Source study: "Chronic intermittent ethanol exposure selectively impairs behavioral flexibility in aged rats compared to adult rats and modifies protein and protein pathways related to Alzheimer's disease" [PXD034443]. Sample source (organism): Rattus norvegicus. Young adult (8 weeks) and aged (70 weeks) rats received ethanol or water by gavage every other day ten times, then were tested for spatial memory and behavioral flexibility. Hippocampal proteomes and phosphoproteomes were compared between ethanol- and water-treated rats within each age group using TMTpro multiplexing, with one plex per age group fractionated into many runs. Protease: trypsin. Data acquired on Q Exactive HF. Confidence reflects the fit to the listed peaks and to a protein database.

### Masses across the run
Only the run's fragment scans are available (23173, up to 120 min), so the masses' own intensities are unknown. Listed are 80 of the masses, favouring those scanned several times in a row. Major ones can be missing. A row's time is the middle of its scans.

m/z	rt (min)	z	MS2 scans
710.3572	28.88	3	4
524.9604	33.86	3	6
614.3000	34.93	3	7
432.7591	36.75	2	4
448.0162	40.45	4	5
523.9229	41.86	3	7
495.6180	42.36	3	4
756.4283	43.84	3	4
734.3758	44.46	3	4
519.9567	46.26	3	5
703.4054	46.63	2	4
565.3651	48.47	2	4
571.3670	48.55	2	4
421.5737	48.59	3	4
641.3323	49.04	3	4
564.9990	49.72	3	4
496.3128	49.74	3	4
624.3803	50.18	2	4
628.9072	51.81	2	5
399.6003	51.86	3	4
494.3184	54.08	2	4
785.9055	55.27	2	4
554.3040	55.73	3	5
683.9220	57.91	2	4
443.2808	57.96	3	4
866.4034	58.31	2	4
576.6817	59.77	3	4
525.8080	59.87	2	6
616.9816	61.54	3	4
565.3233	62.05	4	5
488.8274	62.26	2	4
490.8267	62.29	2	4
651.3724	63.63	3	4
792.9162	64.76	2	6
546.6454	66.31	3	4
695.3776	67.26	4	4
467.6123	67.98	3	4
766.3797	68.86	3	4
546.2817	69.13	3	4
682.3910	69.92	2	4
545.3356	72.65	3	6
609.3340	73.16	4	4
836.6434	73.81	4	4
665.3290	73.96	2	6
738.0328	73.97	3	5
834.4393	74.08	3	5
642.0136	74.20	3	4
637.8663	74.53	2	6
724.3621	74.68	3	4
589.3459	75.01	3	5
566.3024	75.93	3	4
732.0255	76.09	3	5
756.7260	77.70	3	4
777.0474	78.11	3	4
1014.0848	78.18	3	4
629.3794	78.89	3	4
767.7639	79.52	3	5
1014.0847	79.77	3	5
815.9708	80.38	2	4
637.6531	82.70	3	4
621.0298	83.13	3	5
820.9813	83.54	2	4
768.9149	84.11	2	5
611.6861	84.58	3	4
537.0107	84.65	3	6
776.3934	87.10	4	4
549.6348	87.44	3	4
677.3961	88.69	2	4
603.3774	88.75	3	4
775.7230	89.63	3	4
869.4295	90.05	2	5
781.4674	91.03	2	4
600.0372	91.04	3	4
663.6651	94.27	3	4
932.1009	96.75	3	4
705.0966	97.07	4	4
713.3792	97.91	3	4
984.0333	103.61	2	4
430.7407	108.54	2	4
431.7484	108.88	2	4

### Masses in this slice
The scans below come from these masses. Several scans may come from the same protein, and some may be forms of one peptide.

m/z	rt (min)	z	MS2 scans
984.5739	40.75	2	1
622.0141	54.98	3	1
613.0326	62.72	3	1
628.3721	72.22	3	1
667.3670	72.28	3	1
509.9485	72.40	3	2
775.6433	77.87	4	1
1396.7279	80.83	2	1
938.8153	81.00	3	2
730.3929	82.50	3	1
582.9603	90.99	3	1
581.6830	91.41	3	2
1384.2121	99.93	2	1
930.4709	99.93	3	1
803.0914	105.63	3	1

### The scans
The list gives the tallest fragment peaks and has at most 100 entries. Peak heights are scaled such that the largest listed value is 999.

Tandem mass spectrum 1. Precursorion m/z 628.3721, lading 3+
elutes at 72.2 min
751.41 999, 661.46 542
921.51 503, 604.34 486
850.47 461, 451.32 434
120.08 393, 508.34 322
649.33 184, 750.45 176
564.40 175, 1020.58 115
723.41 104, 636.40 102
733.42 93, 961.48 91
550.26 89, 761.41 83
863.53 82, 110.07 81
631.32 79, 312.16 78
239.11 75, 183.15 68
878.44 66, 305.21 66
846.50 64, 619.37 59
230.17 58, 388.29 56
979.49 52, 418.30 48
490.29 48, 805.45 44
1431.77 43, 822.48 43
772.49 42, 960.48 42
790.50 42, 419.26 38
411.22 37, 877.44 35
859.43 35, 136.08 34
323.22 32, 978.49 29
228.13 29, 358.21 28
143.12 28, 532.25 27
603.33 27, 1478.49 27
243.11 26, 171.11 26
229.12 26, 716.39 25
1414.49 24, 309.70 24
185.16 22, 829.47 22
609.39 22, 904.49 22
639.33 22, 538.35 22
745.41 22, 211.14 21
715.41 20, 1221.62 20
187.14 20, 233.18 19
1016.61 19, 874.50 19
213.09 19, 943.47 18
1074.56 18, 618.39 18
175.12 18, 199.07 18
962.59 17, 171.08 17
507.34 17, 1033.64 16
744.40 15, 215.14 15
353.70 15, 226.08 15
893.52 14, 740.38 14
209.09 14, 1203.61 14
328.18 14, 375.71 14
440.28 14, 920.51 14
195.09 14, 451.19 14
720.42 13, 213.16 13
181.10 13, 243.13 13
Labelled peaks:
751.41  b4
921.51  b6
604.34  b3
850.47  b5
451.32  y1
120.08  imm. F
508.34  y2
750.45  y4
1020.58  b7
723.41  a4
636.40  y3
733.42  y4-NH3
863.53  y5
305.21  tag ion
846.50  y5-NH3
619.37  y3-NH3
490.29  b2
822.48  a5
419.26  b1
228.13  internal LN
143.12  internal VA-CO
243.11  internal NQ
171.11  internal VA
185.16  internal VL-CO
904.49  b6-NH3
1016.61  y7-NH3
618.39  y3-H2O
962.59  y6
1033.64  y7
893.52  a6
213.16  internal VL
Putative peptide: [TMTpro]-NANFVAVLNQGK[TMTpro] (prob. 99%)

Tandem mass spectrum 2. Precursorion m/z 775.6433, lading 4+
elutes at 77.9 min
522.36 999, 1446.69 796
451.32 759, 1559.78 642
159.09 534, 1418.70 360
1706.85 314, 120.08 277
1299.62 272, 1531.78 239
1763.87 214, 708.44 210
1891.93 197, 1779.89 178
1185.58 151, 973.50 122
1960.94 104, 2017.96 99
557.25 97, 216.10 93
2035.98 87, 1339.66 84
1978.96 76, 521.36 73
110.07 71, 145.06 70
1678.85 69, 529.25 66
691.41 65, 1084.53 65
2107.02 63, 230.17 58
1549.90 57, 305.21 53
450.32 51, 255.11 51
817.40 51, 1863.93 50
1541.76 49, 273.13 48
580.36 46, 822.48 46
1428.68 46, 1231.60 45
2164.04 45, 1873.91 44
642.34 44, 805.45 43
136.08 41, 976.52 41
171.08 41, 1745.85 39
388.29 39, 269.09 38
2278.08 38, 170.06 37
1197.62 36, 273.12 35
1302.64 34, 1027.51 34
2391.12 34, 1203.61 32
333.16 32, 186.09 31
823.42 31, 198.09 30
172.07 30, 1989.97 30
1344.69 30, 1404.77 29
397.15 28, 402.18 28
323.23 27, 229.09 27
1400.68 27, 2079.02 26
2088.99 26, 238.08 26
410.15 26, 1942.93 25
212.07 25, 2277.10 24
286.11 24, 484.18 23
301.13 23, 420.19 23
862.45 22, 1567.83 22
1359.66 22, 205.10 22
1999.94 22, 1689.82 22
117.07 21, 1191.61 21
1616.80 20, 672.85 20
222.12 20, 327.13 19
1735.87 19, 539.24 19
Labelled peaks:
522.36  y2
1446.69  b13
451.32  y1
1559.78  b14
159.09  imm. W
1418.70  a13
1706.85  b15
120.08  imm. F
1299.62  b12
1531.78  a14
1763.87  b16
708.44  y3
1891.93  b17
1185.58  b11
973.50  b9
1960.94  b18-H2O
2017.96  b19-H2O
557.25  b6
216.10  b3
2035.98  b19
1978.96  b18
110.07  imm. H
145.06  b2
1678.85  a15
529.25  a6
691.41  y3-NH3
2107.02  b20
305.21  tag ion
255.11  internal GQS-H2O
817.40  b8
1863.93  a17
1541.76  b14-H2O
273.13  internal NW-CO
822.48  y4
1428.68  b13-H2O
2164.04  b21
1873.91  b17-H2O
805.45  y4-NH3
976.52  y6-NH3
1745.85  b16-H2O
2278.08  b22
273.12  internal GQS
333.16  internal FGQ
186.09  internal GQ
198.09  b3-H2O
172.07  internal GN
402.18  b5-H2O
229.09  internal NN
2079.02  a20
2088.99  b20-H2O
286.11  internal GNN
301.13  internal NW
420.19  b5
205.10  internal FG
1689.82  b15-NH3
117.07  a2
1191.61  y9-NH3
327.13  internal PDN
1735.87  a16
539.24  b6-H2O
Putative peptide: SGAFGHLFRPDNFIFGQSGAGNNWAK[TMTpro] (prob. 98%)

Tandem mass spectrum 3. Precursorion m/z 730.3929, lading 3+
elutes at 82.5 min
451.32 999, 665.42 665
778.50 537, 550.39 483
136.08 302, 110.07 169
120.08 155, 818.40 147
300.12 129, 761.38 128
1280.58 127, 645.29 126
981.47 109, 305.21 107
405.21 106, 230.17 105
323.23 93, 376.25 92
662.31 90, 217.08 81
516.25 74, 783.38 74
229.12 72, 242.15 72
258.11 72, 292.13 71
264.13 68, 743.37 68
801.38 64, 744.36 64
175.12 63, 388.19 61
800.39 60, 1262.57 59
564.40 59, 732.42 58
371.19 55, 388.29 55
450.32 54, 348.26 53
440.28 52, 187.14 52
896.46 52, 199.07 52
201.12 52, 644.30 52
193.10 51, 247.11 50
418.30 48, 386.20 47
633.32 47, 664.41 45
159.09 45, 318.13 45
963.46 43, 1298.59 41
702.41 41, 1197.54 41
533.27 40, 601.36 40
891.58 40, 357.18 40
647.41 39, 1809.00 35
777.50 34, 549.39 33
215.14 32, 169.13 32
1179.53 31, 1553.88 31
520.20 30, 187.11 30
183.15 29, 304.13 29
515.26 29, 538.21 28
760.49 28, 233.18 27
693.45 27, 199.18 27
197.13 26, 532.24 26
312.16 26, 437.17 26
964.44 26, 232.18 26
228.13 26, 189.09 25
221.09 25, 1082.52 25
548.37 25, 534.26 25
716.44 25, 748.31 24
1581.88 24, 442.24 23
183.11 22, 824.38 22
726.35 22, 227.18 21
Labelled peaks: -
Putative peptide: no peptide assigned

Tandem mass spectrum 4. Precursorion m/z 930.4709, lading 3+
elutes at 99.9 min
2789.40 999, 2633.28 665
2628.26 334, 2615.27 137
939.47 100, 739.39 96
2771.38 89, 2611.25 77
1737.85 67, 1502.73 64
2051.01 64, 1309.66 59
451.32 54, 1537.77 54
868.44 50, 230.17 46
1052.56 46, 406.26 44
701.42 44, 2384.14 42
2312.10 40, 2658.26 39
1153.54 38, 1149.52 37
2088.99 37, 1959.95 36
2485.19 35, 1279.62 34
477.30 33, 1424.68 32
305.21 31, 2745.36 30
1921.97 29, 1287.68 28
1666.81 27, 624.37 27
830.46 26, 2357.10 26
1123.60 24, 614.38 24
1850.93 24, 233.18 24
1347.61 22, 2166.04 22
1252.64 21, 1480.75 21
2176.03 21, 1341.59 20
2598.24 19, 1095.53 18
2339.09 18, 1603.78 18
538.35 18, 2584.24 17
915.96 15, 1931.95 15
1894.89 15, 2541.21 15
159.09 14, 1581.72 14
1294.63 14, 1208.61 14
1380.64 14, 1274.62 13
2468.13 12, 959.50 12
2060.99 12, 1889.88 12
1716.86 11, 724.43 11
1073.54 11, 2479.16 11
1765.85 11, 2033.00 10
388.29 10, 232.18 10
Labelled peaks:
2789.40  p
939.47  b6
739.39  b4
1737.85  y12
1502.73  b11
2051.01  y15
451.32  y1
1537.77  y10
868.44  b5
1052.56  b7
406.26  b1
701.42  y3
2384.14  y18
2088.99  b16
1959.95  b15
477.30  b2
1424.68  y9
305.21  tag ion
1921.97  y14
1287.68  y8
1666.81  y11
624.37  b3
830.46  y4
1123.60  b8
614.38  y2
1850.93  y13
2166.04  y16
1252.64  b9
2176.03  b17
2339.09  b18
1603.78  b12
1931.95  a15
959.50  y5
2060.99  a16
1716.86  b13
1073.54  y6
2033.00  y15-H2O
Putative peptide: [TMTpro]-TAFDEAIAELDTLNEESYK[TMTpro] with a sodium ion in place of a proton (+21.982 Da); the site is not settled (prob. 90%)

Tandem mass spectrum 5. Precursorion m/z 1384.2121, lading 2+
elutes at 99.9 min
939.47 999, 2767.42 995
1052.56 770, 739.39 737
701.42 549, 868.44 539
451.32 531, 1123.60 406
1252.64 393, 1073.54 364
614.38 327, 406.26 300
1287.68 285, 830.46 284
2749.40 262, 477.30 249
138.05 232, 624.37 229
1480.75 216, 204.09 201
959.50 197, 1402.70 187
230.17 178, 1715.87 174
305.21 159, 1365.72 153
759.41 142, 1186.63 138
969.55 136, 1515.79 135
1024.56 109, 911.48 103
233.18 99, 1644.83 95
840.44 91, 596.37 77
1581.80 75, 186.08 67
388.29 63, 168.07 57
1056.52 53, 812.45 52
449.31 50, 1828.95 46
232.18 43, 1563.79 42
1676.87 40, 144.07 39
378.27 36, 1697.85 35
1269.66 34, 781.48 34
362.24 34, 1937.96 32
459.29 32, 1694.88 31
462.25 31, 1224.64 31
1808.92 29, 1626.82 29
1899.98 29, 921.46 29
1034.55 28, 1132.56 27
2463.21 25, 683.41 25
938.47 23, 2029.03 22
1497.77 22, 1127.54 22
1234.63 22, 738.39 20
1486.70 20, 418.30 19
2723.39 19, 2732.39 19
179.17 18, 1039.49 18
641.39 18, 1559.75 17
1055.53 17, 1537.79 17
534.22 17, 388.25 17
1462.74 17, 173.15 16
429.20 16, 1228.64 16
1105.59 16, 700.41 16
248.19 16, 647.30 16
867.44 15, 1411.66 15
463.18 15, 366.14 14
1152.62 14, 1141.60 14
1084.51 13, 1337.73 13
Compared with scan 4, this peptide measures about 21.98 Da lighter. The peaks in common include scan 4's b9, y1, y2, y3, y4, y5, y6 and y8. Moved by the same mass: that scan's b11 to 1480.75, b12 to 1581.80, b13 to 1694.88, b15 to 1937.96, y9 to 1402.70.
Labelled peaks:
939.47  b6
2767.42  p
1052.56  b7
739.39  b4
701.42  y3
868.44  b5
451.32  y1
1123.60  b8
1252.64  b9
1073.54  y6
614.38  y2
406.26  b1
1287.68  y8
830.46  y4
477.30  b2
624.37  b3
1480.75  b11
959.50  y5
1402.70  y9
1715.87  y12
305.21  tag ion
1365.72  b10
1186.63  y7
1515.79  y10
1024.56  a7
911.48  a6
1644.83  y11
840.44  a5
596.37  a3
1581.80  b12
1056.52  y6-NH3
812.45  y4-H2O
449.31  a2
1828.95  y13
1563.79  b12-H2O
1676.87  b13-H2O
378.27  a1
1697.85  y12-H2O
1269.66  y8-H2O
1937.96  b15
459.29  b2-H2O
1694.88  b13
1224.64  a9
1808.92  b14
1626.82  y11-H2O
1899.98  y14
921.46  b6-H2O
1034.55  b7-H2O
683.41  y3-H2O
2029.03  y15
1497.77  y10-H2O
1234.63  b9-H2O
1055.53  y6-H2O
1462.74  b11-H2O
429.20  internal DEAI
1105.59  b8-H2O
463.18  internal AFDE
1337.73  a10
Putative peptide: [TMTpro]-TAFDEAIAELDTLNEESYK[TMTpro] (prob. 99%)

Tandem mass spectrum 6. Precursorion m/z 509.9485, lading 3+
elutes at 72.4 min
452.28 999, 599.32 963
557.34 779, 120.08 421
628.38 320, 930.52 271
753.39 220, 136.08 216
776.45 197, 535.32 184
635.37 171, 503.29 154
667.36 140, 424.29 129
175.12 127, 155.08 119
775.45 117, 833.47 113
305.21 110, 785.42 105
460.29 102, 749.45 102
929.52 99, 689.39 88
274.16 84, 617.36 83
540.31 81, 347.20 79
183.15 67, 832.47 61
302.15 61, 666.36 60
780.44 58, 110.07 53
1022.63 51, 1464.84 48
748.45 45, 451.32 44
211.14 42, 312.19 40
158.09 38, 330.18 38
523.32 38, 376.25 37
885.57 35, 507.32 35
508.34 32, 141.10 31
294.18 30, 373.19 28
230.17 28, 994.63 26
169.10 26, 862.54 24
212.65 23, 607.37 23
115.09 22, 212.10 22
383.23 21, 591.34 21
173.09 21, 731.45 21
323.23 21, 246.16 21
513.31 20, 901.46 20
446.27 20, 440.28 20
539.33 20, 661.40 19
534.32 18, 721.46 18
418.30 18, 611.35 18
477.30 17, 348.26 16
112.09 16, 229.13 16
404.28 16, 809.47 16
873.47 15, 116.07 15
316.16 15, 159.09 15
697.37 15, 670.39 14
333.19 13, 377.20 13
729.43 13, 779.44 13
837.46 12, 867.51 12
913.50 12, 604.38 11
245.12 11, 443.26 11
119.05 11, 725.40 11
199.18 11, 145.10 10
Labelled peaks:
452.28  b1
599.32  b2
557.34  y5
120.08  imm. F
628.38  y6
753.39  b4
535.32  b2-CH4SO
424.29  a1
175.12  y1
155.08  internal PG
775.45  y7
305.21  tag ion
460.29  y4
929.52  y9
689.39  b4-CH4SO
540.31  y5-NH3
347.20  y3
183.15  internal PL-CO
832.47  y8
302.15  internal PGF
211.14  internal PL
312.19  internal PLT
158.09  y1-NH3
330.18  y3-NH3
141.10  internal AP-CO
294.18  internal PLT-H2O
373.19  internal PGFA
169.10  internal AP
383.23  internal APLT
173.09  internal TA
246.16  y2
539.33  y5-H2O
611.35  y6-NH3
112.09  imm. R-NH3
229.13  y2-NH3
443.26  y4-NH3
725.40  a4
145.10  internal TA-CO
Putative peptide: [TMTpro]-FM[Oxidation]PGFAPLTAR (prob. 99%)

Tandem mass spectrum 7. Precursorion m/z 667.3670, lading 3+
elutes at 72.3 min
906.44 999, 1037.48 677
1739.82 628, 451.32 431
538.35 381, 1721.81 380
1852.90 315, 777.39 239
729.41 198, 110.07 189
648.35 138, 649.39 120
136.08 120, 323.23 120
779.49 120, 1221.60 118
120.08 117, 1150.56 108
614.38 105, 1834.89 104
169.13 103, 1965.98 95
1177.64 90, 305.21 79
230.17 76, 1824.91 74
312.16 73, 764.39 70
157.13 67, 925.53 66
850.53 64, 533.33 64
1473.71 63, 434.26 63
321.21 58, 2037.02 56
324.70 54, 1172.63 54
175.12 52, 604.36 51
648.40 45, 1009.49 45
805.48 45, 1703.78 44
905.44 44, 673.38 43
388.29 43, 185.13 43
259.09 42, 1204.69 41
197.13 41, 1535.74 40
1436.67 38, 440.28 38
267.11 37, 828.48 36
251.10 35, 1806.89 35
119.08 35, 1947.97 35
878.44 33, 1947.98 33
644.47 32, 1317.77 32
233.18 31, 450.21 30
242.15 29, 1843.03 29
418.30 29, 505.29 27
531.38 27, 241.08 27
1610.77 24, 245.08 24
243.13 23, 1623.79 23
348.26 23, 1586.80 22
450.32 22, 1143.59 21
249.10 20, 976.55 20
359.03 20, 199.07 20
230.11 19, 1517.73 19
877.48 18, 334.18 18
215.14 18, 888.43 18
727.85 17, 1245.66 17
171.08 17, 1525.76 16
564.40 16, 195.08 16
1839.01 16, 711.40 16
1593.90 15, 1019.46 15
Labelled peaks:
906.44  b5
1037.48  b6
451.32  y1
538.35  y2
777.39  b4
648.35  b3
649.39  y3-NH3
779.49  y4
1221.60  b8
1150.56  b7
305.21  tag ion
157.13  internal LA-CO
850.53  y5
533.33  b2
434.26  b1
324.70  y3-H2O++
648.40  y3-H2O
1009.49  a6
185.13  internal LA
259.09  internal EQ[Deamidated]
878.44  a5
242.15  internal IQ
241.08  internal EQ[Deamidated]-H2O
245.08  internal DE
888.43  b5-H2O
1019.46  b6-H2O
Putative peptide: [TMTpro]-EVDEQ[Deamidated]MLAIQSK[TMTpro] (prob. 99%)

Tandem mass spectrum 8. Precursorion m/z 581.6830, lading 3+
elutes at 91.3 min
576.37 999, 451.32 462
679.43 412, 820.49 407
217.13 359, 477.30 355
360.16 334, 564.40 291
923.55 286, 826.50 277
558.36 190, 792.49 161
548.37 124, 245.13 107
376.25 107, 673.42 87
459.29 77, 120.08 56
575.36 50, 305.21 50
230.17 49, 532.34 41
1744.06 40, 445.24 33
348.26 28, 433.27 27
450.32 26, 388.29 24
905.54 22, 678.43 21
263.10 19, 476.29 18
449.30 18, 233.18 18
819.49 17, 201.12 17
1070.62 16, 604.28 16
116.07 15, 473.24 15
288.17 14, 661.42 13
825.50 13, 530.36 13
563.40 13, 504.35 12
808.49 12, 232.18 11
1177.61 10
Labelled peaks:
576.37  b3
451.32  y1
679.43  y3
820.49  b5
217.13  internal PF-CO
477.30  b2
360.16  internal PFD
564.40  y2
923.55  y5
826.50  y4
558.36  b3-H2O
792.49  a5
548.37  a3
245.13  internal PF
376.25  b1
673.42  b4
459.29  b2-H2O
120.08  imm. F
305.21  tag ion
445.24  internal TVPF
348.26  a1
905.54  y5-H2O
263.10  internal FD
449.30  a2
201.12  internal TV
1070.62  y6
604.28  internal PFPFD
473.24  internal PFDI
661.42  y3-H2O
808.49  y4-H2O
Putative peptide: [TMTpro]-ATVPFPFDIK[TMTpro] (prob. 99%)

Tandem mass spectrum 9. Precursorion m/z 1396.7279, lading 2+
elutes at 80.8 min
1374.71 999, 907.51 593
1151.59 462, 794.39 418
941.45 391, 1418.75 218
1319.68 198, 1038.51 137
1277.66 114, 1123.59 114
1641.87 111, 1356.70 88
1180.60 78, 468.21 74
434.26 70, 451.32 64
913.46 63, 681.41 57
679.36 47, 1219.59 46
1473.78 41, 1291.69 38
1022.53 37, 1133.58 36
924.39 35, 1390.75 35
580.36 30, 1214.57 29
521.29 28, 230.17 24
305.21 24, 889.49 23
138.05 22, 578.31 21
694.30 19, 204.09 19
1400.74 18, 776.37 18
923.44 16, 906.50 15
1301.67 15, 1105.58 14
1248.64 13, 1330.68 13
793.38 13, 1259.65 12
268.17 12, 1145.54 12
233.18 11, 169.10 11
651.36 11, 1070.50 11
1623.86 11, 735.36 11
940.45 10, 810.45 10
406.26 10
Labelled peaks:
1374.71  y10
907.51  y5
1151.59  b8
794.39  b5
941.45  b6
1418.75  b11
1319.68  b10
1038.51  b7
1277.66  y9
1123.59  a8
1641.87  y13
1356.70  y10-H2O
1180.60  y8
468.21  internal PPGTD
434.26  b1
451.32  y1
913.46  a6
681.41  y3
679.36  b4
1473.78  y11
1291.69  a10
1022.53  y6
1133.58  b8-H2O
1390.75  a11
580.36  y2
521.29  b2
305.21  tag ion
889.49  y5-H2O
578.31  b3
1400.74  b11-H2O
776.37  b5-H2O
923.44  b6-H2O
1301.67  b10-H2O
1248.64  b9
1259.65  y9-H2O
268.17  internal PAV
169.10  internal PA
651.36  a4
1623.86  y13-H2O
810.45  y4
406.26  a1
Putative peptide: [TMTpro]-ESGTDFPIPAVPPGTDPETEK[TMTpro] (prob. 99%)

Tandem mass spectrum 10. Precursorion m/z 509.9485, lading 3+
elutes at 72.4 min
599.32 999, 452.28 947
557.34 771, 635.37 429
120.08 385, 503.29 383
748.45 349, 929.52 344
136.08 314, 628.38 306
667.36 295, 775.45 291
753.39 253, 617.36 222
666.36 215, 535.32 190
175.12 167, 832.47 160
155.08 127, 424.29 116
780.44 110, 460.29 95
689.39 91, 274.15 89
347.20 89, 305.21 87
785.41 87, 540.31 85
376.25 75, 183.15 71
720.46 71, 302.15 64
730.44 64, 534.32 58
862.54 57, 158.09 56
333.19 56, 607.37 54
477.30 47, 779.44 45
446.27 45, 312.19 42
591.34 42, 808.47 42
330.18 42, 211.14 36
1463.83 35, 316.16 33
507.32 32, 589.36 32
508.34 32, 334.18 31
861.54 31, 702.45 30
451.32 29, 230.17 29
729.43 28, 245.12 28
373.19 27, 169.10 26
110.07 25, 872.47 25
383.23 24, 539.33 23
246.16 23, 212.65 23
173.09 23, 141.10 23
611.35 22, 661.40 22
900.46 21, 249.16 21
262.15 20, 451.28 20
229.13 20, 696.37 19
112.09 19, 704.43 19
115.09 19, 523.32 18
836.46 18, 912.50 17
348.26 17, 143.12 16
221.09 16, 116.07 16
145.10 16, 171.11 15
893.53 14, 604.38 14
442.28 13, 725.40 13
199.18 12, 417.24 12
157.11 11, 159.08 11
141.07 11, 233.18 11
The same precursor as scan 6 and at about the same time. The peaks in common include scan 6's y2, y3, y4, y5, y6, y7, y8 and y9.
Labelled peaks:
599.32  b2
452.28  b1
557.34  y5
120.08  imm. F
929.52  y9
628.38  y6
775.45  y7
753.39  b4
535.32  b2-CH4SO
175.12  y1
832.47  y8
155.08  internal PG
424.29  a1
460.29  y4
689.39  b4-CH4SO
347.20  y3
305.21  tag ion
540.31  y5-NH3
183.15  internal PL-CO
302.15  internal PGF
158.09  y1-NH3
312.19  internal PLT
330.18  y3-NH3
211.14  internal PL
373.19  internal PGFA
169.10  internal AP
872.47  a5
383.23  internal APLT
539.33  y5-H2O
246.16  y2
173.09  internal TA
141.10  internal AP-CO
611.35  y6-NH3
900.46  b5
229.13  y2-NH3
696.37  b3
112.09  imm. R-NH3
836.46  b5-CH4SO
912.50  y9-NH3
145.10  internal TA-CO
442.28  y4-H2O
725.40  a4
157.11  y1-H2O
Putative peptide: [TMTpro]-FM[Oxidation]PGFAPLTAR (prob. 99%)

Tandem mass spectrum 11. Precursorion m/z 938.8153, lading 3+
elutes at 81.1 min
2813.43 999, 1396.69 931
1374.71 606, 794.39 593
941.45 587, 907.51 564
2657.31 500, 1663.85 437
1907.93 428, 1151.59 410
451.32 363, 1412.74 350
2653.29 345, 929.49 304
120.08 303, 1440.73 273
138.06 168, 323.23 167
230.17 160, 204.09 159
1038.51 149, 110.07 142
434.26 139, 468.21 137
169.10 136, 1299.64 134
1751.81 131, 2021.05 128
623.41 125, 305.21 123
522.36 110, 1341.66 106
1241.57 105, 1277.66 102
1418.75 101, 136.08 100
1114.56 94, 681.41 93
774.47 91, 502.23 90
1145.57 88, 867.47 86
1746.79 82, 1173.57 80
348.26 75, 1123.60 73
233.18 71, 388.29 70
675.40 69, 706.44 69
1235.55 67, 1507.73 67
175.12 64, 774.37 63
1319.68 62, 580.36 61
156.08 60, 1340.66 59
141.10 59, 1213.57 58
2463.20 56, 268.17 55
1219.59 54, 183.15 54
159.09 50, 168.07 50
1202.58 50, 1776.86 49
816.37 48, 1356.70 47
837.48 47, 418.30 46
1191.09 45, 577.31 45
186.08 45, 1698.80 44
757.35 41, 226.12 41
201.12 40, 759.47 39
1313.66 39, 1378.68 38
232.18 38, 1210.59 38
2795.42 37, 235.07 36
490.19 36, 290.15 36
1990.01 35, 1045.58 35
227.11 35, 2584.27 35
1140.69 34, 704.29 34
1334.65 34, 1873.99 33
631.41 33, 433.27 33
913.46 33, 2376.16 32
Against scan 9, this peptide measures about 21.98 Da heavier. The peaks in common include that scan's b7, b8, b10, b11, y1, y2, y3 and y5. Moved by the same mass: scan 9's y8 to 1202.58, y9 to 1299.64, y10 to 1396.69, y13 to 1663.85.
Labelled peaks:
1396.69  y10
794.39  b5
941.45  b6
907.51  y5
1663.85  y13
1907.93  b16
1151.59  b8
451.32  y1
120.08  imm. F
1038.51  b7
434.26  b1
169.10  internal PA
1299.64  y9
2021.05  y16
305.21  tag ion
1418.75  b11
681.41  y3
1145.57  y7
1123.60  a8
1319.68  b10
580.36  y2
141.10  internal PA-CO
268.17  internal PAV
1202.58  y8
1191.09  y20++
1378.68  y10-H2O
490.19  internal PPGTD[Cation:Na]
1873.99  y15
913.46  a6
Putative peptide: [TMTpro]-ESGTDFPIPAVPPGTDPETEK[TMTpro], carrying a sodium ion in place of a proton (+21.982 Da) at an undetermined site (prob. 90%)

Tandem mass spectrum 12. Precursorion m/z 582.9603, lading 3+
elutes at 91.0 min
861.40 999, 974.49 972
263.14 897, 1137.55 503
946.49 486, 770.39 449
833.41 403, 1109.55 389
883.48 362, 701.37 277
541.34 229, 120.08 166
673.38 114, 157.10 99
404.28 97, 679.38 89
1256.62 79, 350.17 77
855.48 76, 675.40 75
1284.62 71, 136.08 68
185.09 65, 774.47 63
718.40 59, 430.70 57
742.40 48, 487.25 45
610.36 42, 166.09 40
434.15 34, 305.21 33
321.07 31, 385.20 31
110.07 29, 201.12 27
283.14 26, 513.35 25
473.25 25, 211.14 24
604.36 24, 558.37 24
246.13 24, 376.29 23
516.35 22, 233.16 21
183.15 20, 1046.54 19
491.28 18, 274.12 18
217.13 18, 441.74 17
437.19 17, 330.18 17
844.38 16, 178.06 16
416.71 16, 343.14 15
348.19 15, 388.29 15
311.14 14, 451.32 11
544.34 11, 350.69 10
Labelled peaks:
861.40  b4
974.49  b5
263.14  y2
1137.55  b6
946.49  a5
833.41  a4
1109.55  a6
701.37  b3
541.34  b2
120.08  imm. F
673.38  a3
157.10  internal SP-CO
404.28  b1
1256.62  a7
350.17  y3
1284.62  b7
136.08  imm. Y
185.09  internal SP
166.09  y1
434.15  internal C[Carbamidomethyl]C[Carbamidomethyl]L
305.21  tag ion
321.07  internal C[Carbamidomethyl]C[Carbamidomethyl]
110.07  imm. H
201.12  internal IS
283.14  internal YF-CO
513.35  a2
246.13  internal C[Carbamidomethyl]L-CO
376.29  a1
274.12  internal C[Carbamidomethyl]L
437.19  internal C[Carbamidomethyl]LY
330.18  internal FIS-H2O
348.19  internal FIS
311.14  internal YF
Putative peptide: [TMTpro]-VHC[Carbamidomethyl]C[Carbamidomethyl]LYFISPF (prob. 99%)

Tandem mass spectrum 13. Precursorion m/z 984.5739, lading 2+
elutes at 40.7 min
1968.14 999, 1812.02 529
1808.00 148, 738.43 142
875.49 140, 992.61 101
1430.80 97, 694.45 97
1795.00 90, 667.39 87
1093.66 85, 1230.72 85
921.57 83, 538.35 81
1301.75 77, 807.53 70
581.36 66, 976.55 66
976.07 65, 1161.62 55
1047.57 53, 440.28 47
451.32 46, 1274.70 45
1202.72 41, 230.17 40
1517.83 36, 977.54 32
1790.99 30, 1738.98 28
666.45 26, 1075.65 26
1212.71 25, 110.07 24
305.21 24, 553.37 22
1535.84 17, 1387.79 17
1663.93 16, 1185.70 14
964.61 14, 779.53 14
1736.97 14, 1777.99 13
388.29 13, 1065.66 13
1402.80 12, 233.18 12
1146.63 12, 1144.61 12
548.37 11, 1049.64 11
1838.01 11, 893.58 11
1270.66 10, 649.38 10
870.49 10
Labelled peaks:
1968.14  p
738.43  y4
875.49  y5
992.61  b6
1430.80  b10
694.45  b3
667.39  y3
1093.66  b7
1230.72  b8
921.57  b5
538.35  y2
1301.75  b9
807.53  b4
581.36  b2
976.07  p-NH3++
1161.62  y8
1047.57  y7
440.28  a1
451.32  y1
1274.70  y9
1202.72  a8
1517.83  b11
666.45  a3
1075.65  b7-H2O
1212.71  b8-H2O
110.07  imm. H
305.21  tag ion
553.37  a2
1387.79  y10
964.61  a6
779.53  a4
1065.66  a7
1402.80  a10
893.58  a5
649.38  y3-H2O
Putative peptide: [TMTpro]-YLILNATHAESK[TMTpro] (prob. 99%)

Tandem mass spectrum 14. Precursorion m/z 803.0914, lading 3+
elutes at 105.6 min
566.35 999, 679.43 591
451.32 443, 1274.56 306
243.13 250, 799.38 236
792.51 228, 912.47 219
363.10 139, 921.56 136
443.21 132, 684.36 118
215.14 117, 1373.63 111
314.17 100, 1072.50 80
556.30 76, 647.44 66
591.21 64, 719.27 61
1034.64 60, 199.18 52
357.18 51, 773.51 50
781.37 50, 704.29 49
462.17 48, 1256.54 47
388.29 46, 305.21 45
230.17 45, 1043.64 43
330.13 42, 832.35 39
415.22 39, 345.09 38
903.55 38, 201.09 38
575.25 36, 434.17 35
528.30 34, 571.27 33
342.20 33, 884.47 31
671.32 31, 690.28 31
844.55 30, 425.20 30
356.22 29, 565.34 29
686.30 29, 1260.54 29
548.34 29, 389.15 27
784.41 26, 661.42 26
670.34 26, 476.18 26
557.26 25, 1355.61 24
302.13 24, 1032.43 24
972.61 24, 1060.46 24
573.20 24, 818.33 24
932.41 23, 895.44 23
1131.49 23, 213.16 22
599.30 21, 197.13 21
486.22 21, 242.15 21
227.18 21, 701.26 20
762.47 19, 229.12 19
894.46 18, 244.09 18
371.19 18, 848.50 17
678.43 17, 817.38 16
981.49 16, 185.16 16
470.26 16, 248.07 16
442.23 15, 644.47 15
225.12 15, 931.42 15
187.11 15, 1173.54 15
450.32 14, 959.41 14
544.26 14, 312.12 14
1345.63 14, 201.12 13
Labelled peaks:
566.35  y2
679.43  y3
451.32  y1
1274.56  b11
243.13  b2
799.38  b7
792.51  y4
912.47  b8
363.10  internal C[Carbamidomethyl]SD
921.56  y5
443.21  b4
684.36  b6
215.14  a2
1373.63  b12
314.17  b3
1072.50  b9
556.30  b5
1034.64  y6
199.18  internal LL-CO
357.18  internal LQD
781.37  b7-H2O
462.17  internal C[Carbamidomethyl]SDV
1256.54  b11-H2O
305.21  tag ion
330.13  internal EAE
415.22  a4
345.09  internal C[Carbamidomethyl]SD-H2O
903.55  y5-H2O
201.09  internal EA
528.30  a5
342.20  internal VLE
884.47  a8
425.20  b4-H2O
356.22  internal LEL
548.34  y2-H2O
389.15  internal DIC[Carbamidomethyl]
661.42  y3-H2O
476.18  internal DIC[Carbamidomethyl]S
1355.61  b12-H2O
302.13  internal SDV
895.44  b8-NH3
213.16  internal VL
486.22  internal ELQD
242.15  internal LQ
227.18  internal LL
229.12  internal DI
894.46  b8-H2O
244.09  internal QD
371.19  internal ELQ
185.16  internal VL-CO
470.26  internal LQDI
248.07  internal C[Carbamidomethyl]S
442.23  internal AELQ
225.12  b2-H2O
312.12  internal EAE-H2O
1345.63  a12
201.12  internal DI-CO
Putative peptide: IEAELQDIC[Carbamidomethyl]SDVLELLDK[TMTpro] (prob. 99%)

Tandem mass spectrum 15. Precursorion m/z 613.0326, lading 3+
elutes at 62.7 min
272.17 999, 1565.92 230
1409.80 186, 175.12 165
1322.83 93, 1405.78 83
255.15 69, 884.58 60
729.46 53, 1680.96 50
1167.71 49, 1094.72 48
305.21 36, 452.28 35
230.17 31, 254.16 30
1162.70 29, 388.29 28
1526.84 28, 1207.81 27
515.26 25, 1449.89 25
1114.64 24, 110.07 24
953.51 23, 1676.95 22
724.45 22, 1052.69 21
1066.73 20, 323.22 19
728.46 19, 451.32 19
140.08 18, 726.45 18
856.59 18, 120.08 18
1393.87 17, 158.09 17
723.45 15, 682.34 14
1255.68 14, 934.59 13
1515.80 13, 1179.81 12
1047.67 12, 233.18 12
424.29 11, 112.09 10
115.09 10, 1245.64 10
Labelled peaks:
272.17  y2
1565.92  b9
175.12  y1
1322.83  b6
255.15  y2-NH3
884.58  b2
1094.72  b4
305.21  tag ion
452.28  b1
254.16  y2-H2O
1207.81  b5
515.26  y5
953.51  y9
1066.73  a4
856.59  a2
120.08  imm. F
1393.87  b7
158.09  y1-NH3
1179.81  a5
424.29  a1
112.09  imm. R-NH3
Putative peptide: [TMTpro]-FK[TMTpro]PLLDAGDPR (prob. 99%)

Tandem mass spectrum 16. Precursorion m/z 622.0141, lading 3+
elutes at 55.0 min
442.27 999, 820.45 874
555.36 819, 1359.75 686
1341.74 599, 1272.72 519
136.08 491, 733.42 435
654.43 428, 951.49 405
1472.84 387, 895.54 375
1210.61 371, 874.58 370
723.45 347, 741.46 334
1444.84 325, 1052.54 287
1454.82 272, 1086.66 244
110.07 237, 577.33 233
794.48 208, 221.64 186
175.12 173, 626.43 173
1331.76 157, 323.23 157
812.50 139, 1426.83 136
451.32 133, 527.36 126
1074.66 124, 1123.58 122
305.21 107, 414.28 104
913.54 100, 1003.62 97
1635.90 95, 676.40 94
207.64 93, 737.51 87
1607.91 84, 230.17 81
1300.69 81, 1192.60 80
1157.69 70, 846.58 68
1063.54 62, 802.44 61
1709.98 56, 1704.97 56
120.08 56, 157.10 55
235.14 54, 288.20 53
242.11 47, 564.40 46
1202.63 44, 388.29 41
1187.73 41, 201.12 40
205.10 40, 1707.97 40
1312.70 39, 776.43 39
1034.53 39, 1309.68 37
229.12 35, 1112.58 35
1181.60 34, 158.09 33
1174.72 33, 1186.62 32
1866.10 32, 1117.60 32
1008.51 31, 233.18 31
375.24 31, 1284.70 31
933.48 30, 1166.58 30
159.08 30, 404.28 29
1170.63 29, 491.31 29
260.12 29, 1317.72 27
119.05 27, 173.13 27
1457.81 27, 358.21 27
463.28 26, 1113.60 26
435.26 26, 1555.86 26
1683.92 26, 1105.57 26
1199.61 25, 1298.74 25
Labelled peaks:
442.27  b1
820.45  y8
555.36  b2
733.42  y7
654.43  b3
951.49  y9
895.54  b6-H2O
1210.61  y12
723.45  b4-H2O
741.46  b4
1052.54  y10
110.07  imm. H
577.33  y5
794.48  b5-H2O
221.64  b1++
175.12  y1
626.43  a3
812.50  b5
527.36  a2
1123.58  y11
305.21  tag ion
414.28  a1
913.54  b6
676.40  y6
1192.60  y12-H2O
802.44  y8-H2O
157.10  internal GV
288.20  y2
242.11  internal SAT-H2O
201.12  internal VT
1034.53  y10-H2O
1309.68  y13
158.09  y1-NH3
375.24  y3
933.48  y9-H2O
159.08  internal SA
1170.63  b9-H2O
260.12  internal SAT
173.13  internal VT-CO
358.21  y3-NH3
1113.60  b8-H2O
1105.57  y11-H2O
Putative peptide: [TMTpro]-HLVSATMSGVTTSLR (prob. 99%)

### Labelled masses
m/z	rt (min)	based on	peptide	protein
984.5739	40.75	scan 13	[TMTpro]-YLILNATHAESK[TMTpro]	Ywhab
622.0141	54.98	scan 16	[TMTpro]-HLVSATMSGVTTSLR	Tubb3
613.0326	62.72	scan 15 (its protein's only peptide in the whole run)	[TMTpro]-FK[TMTpro]PLLDAGDPR	Sosondowah ankyrin repeat domain family member A (A0A8I6A207) (rests on one peptide)
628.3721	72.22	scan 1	[TMTpro]-NANFVAVLNQGK[TMTpro]	Abcb10
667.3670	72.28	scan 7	[TMTpro]-EVDEQ[Deamidated]MLAIQSK[TMTpro]	Tubb3
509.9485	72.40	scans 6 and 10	[TMTpro]-FM[Oxidation]PGFAPLTAR	Tubb3
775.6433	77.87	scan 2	SGAFGHLFRPDNFIFGQSGAGNNWAK[TMTpro]	Tubb3
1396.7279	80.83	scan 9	[TMTpro]-ESGTDFPIPAVPPGTDPETEK[TMTpro]	Septin4
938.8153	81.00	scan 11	[TMTpro]-ESGTDFPIPAVPPGTDPETEK[TMTpro] with a sodium ion in place of a proton (+21.982 Da); the site is not settled	Septin4
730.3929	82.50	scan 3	no label	-
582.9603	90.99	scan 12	[TMTpro]-VHC[Carbamidomethyl]C[Carbamidomethyl]LYFISPF	Septin4 (or a close relative)
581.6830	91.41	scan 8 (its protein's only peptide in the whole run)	[TMTpro]-ATVPFPFDIK[TMTpro]	Lingo1 (rests on one peptide)
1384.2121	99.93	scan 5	[TMTpro]-TAFDEAIAELDTLNEESYK[TMTpro]	Ywhab
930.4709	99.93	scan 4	[TMTpro]-TAFDEAIAELDTLNEESYK[TMTpro] plus a sodium ion in place of a proton (+21.982 Da), site not determined	Ywhab
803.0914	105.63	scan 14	IEAELQDIC[Carbamidomethyl]SDVLELLDK[TMTpro]	Ywhab

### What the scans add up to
- Scans 2, 6, 7, 10 and 16: 4 peptides of Tubulin beta-3 chain (Tubb3, Q4QRB4). These scans cover residues 78-103, 227-241, 266-276 and 325-336 of its 450 residues.
- Scans 4, 5, 13 and 14: 3 peptides of 14-3-3 protein beta/alpha (Ywhab, P35213). These scans cover residues 88-117 and 196-214 of its 246 residues.
- Scans 9, 11 and 12: 2 peptides of Septin-4 (Septin4, A0A096MJN4). These scans cover residues 234-244 and 412-432 of its 459 residues. 1 of the peptides could also come from a close relative.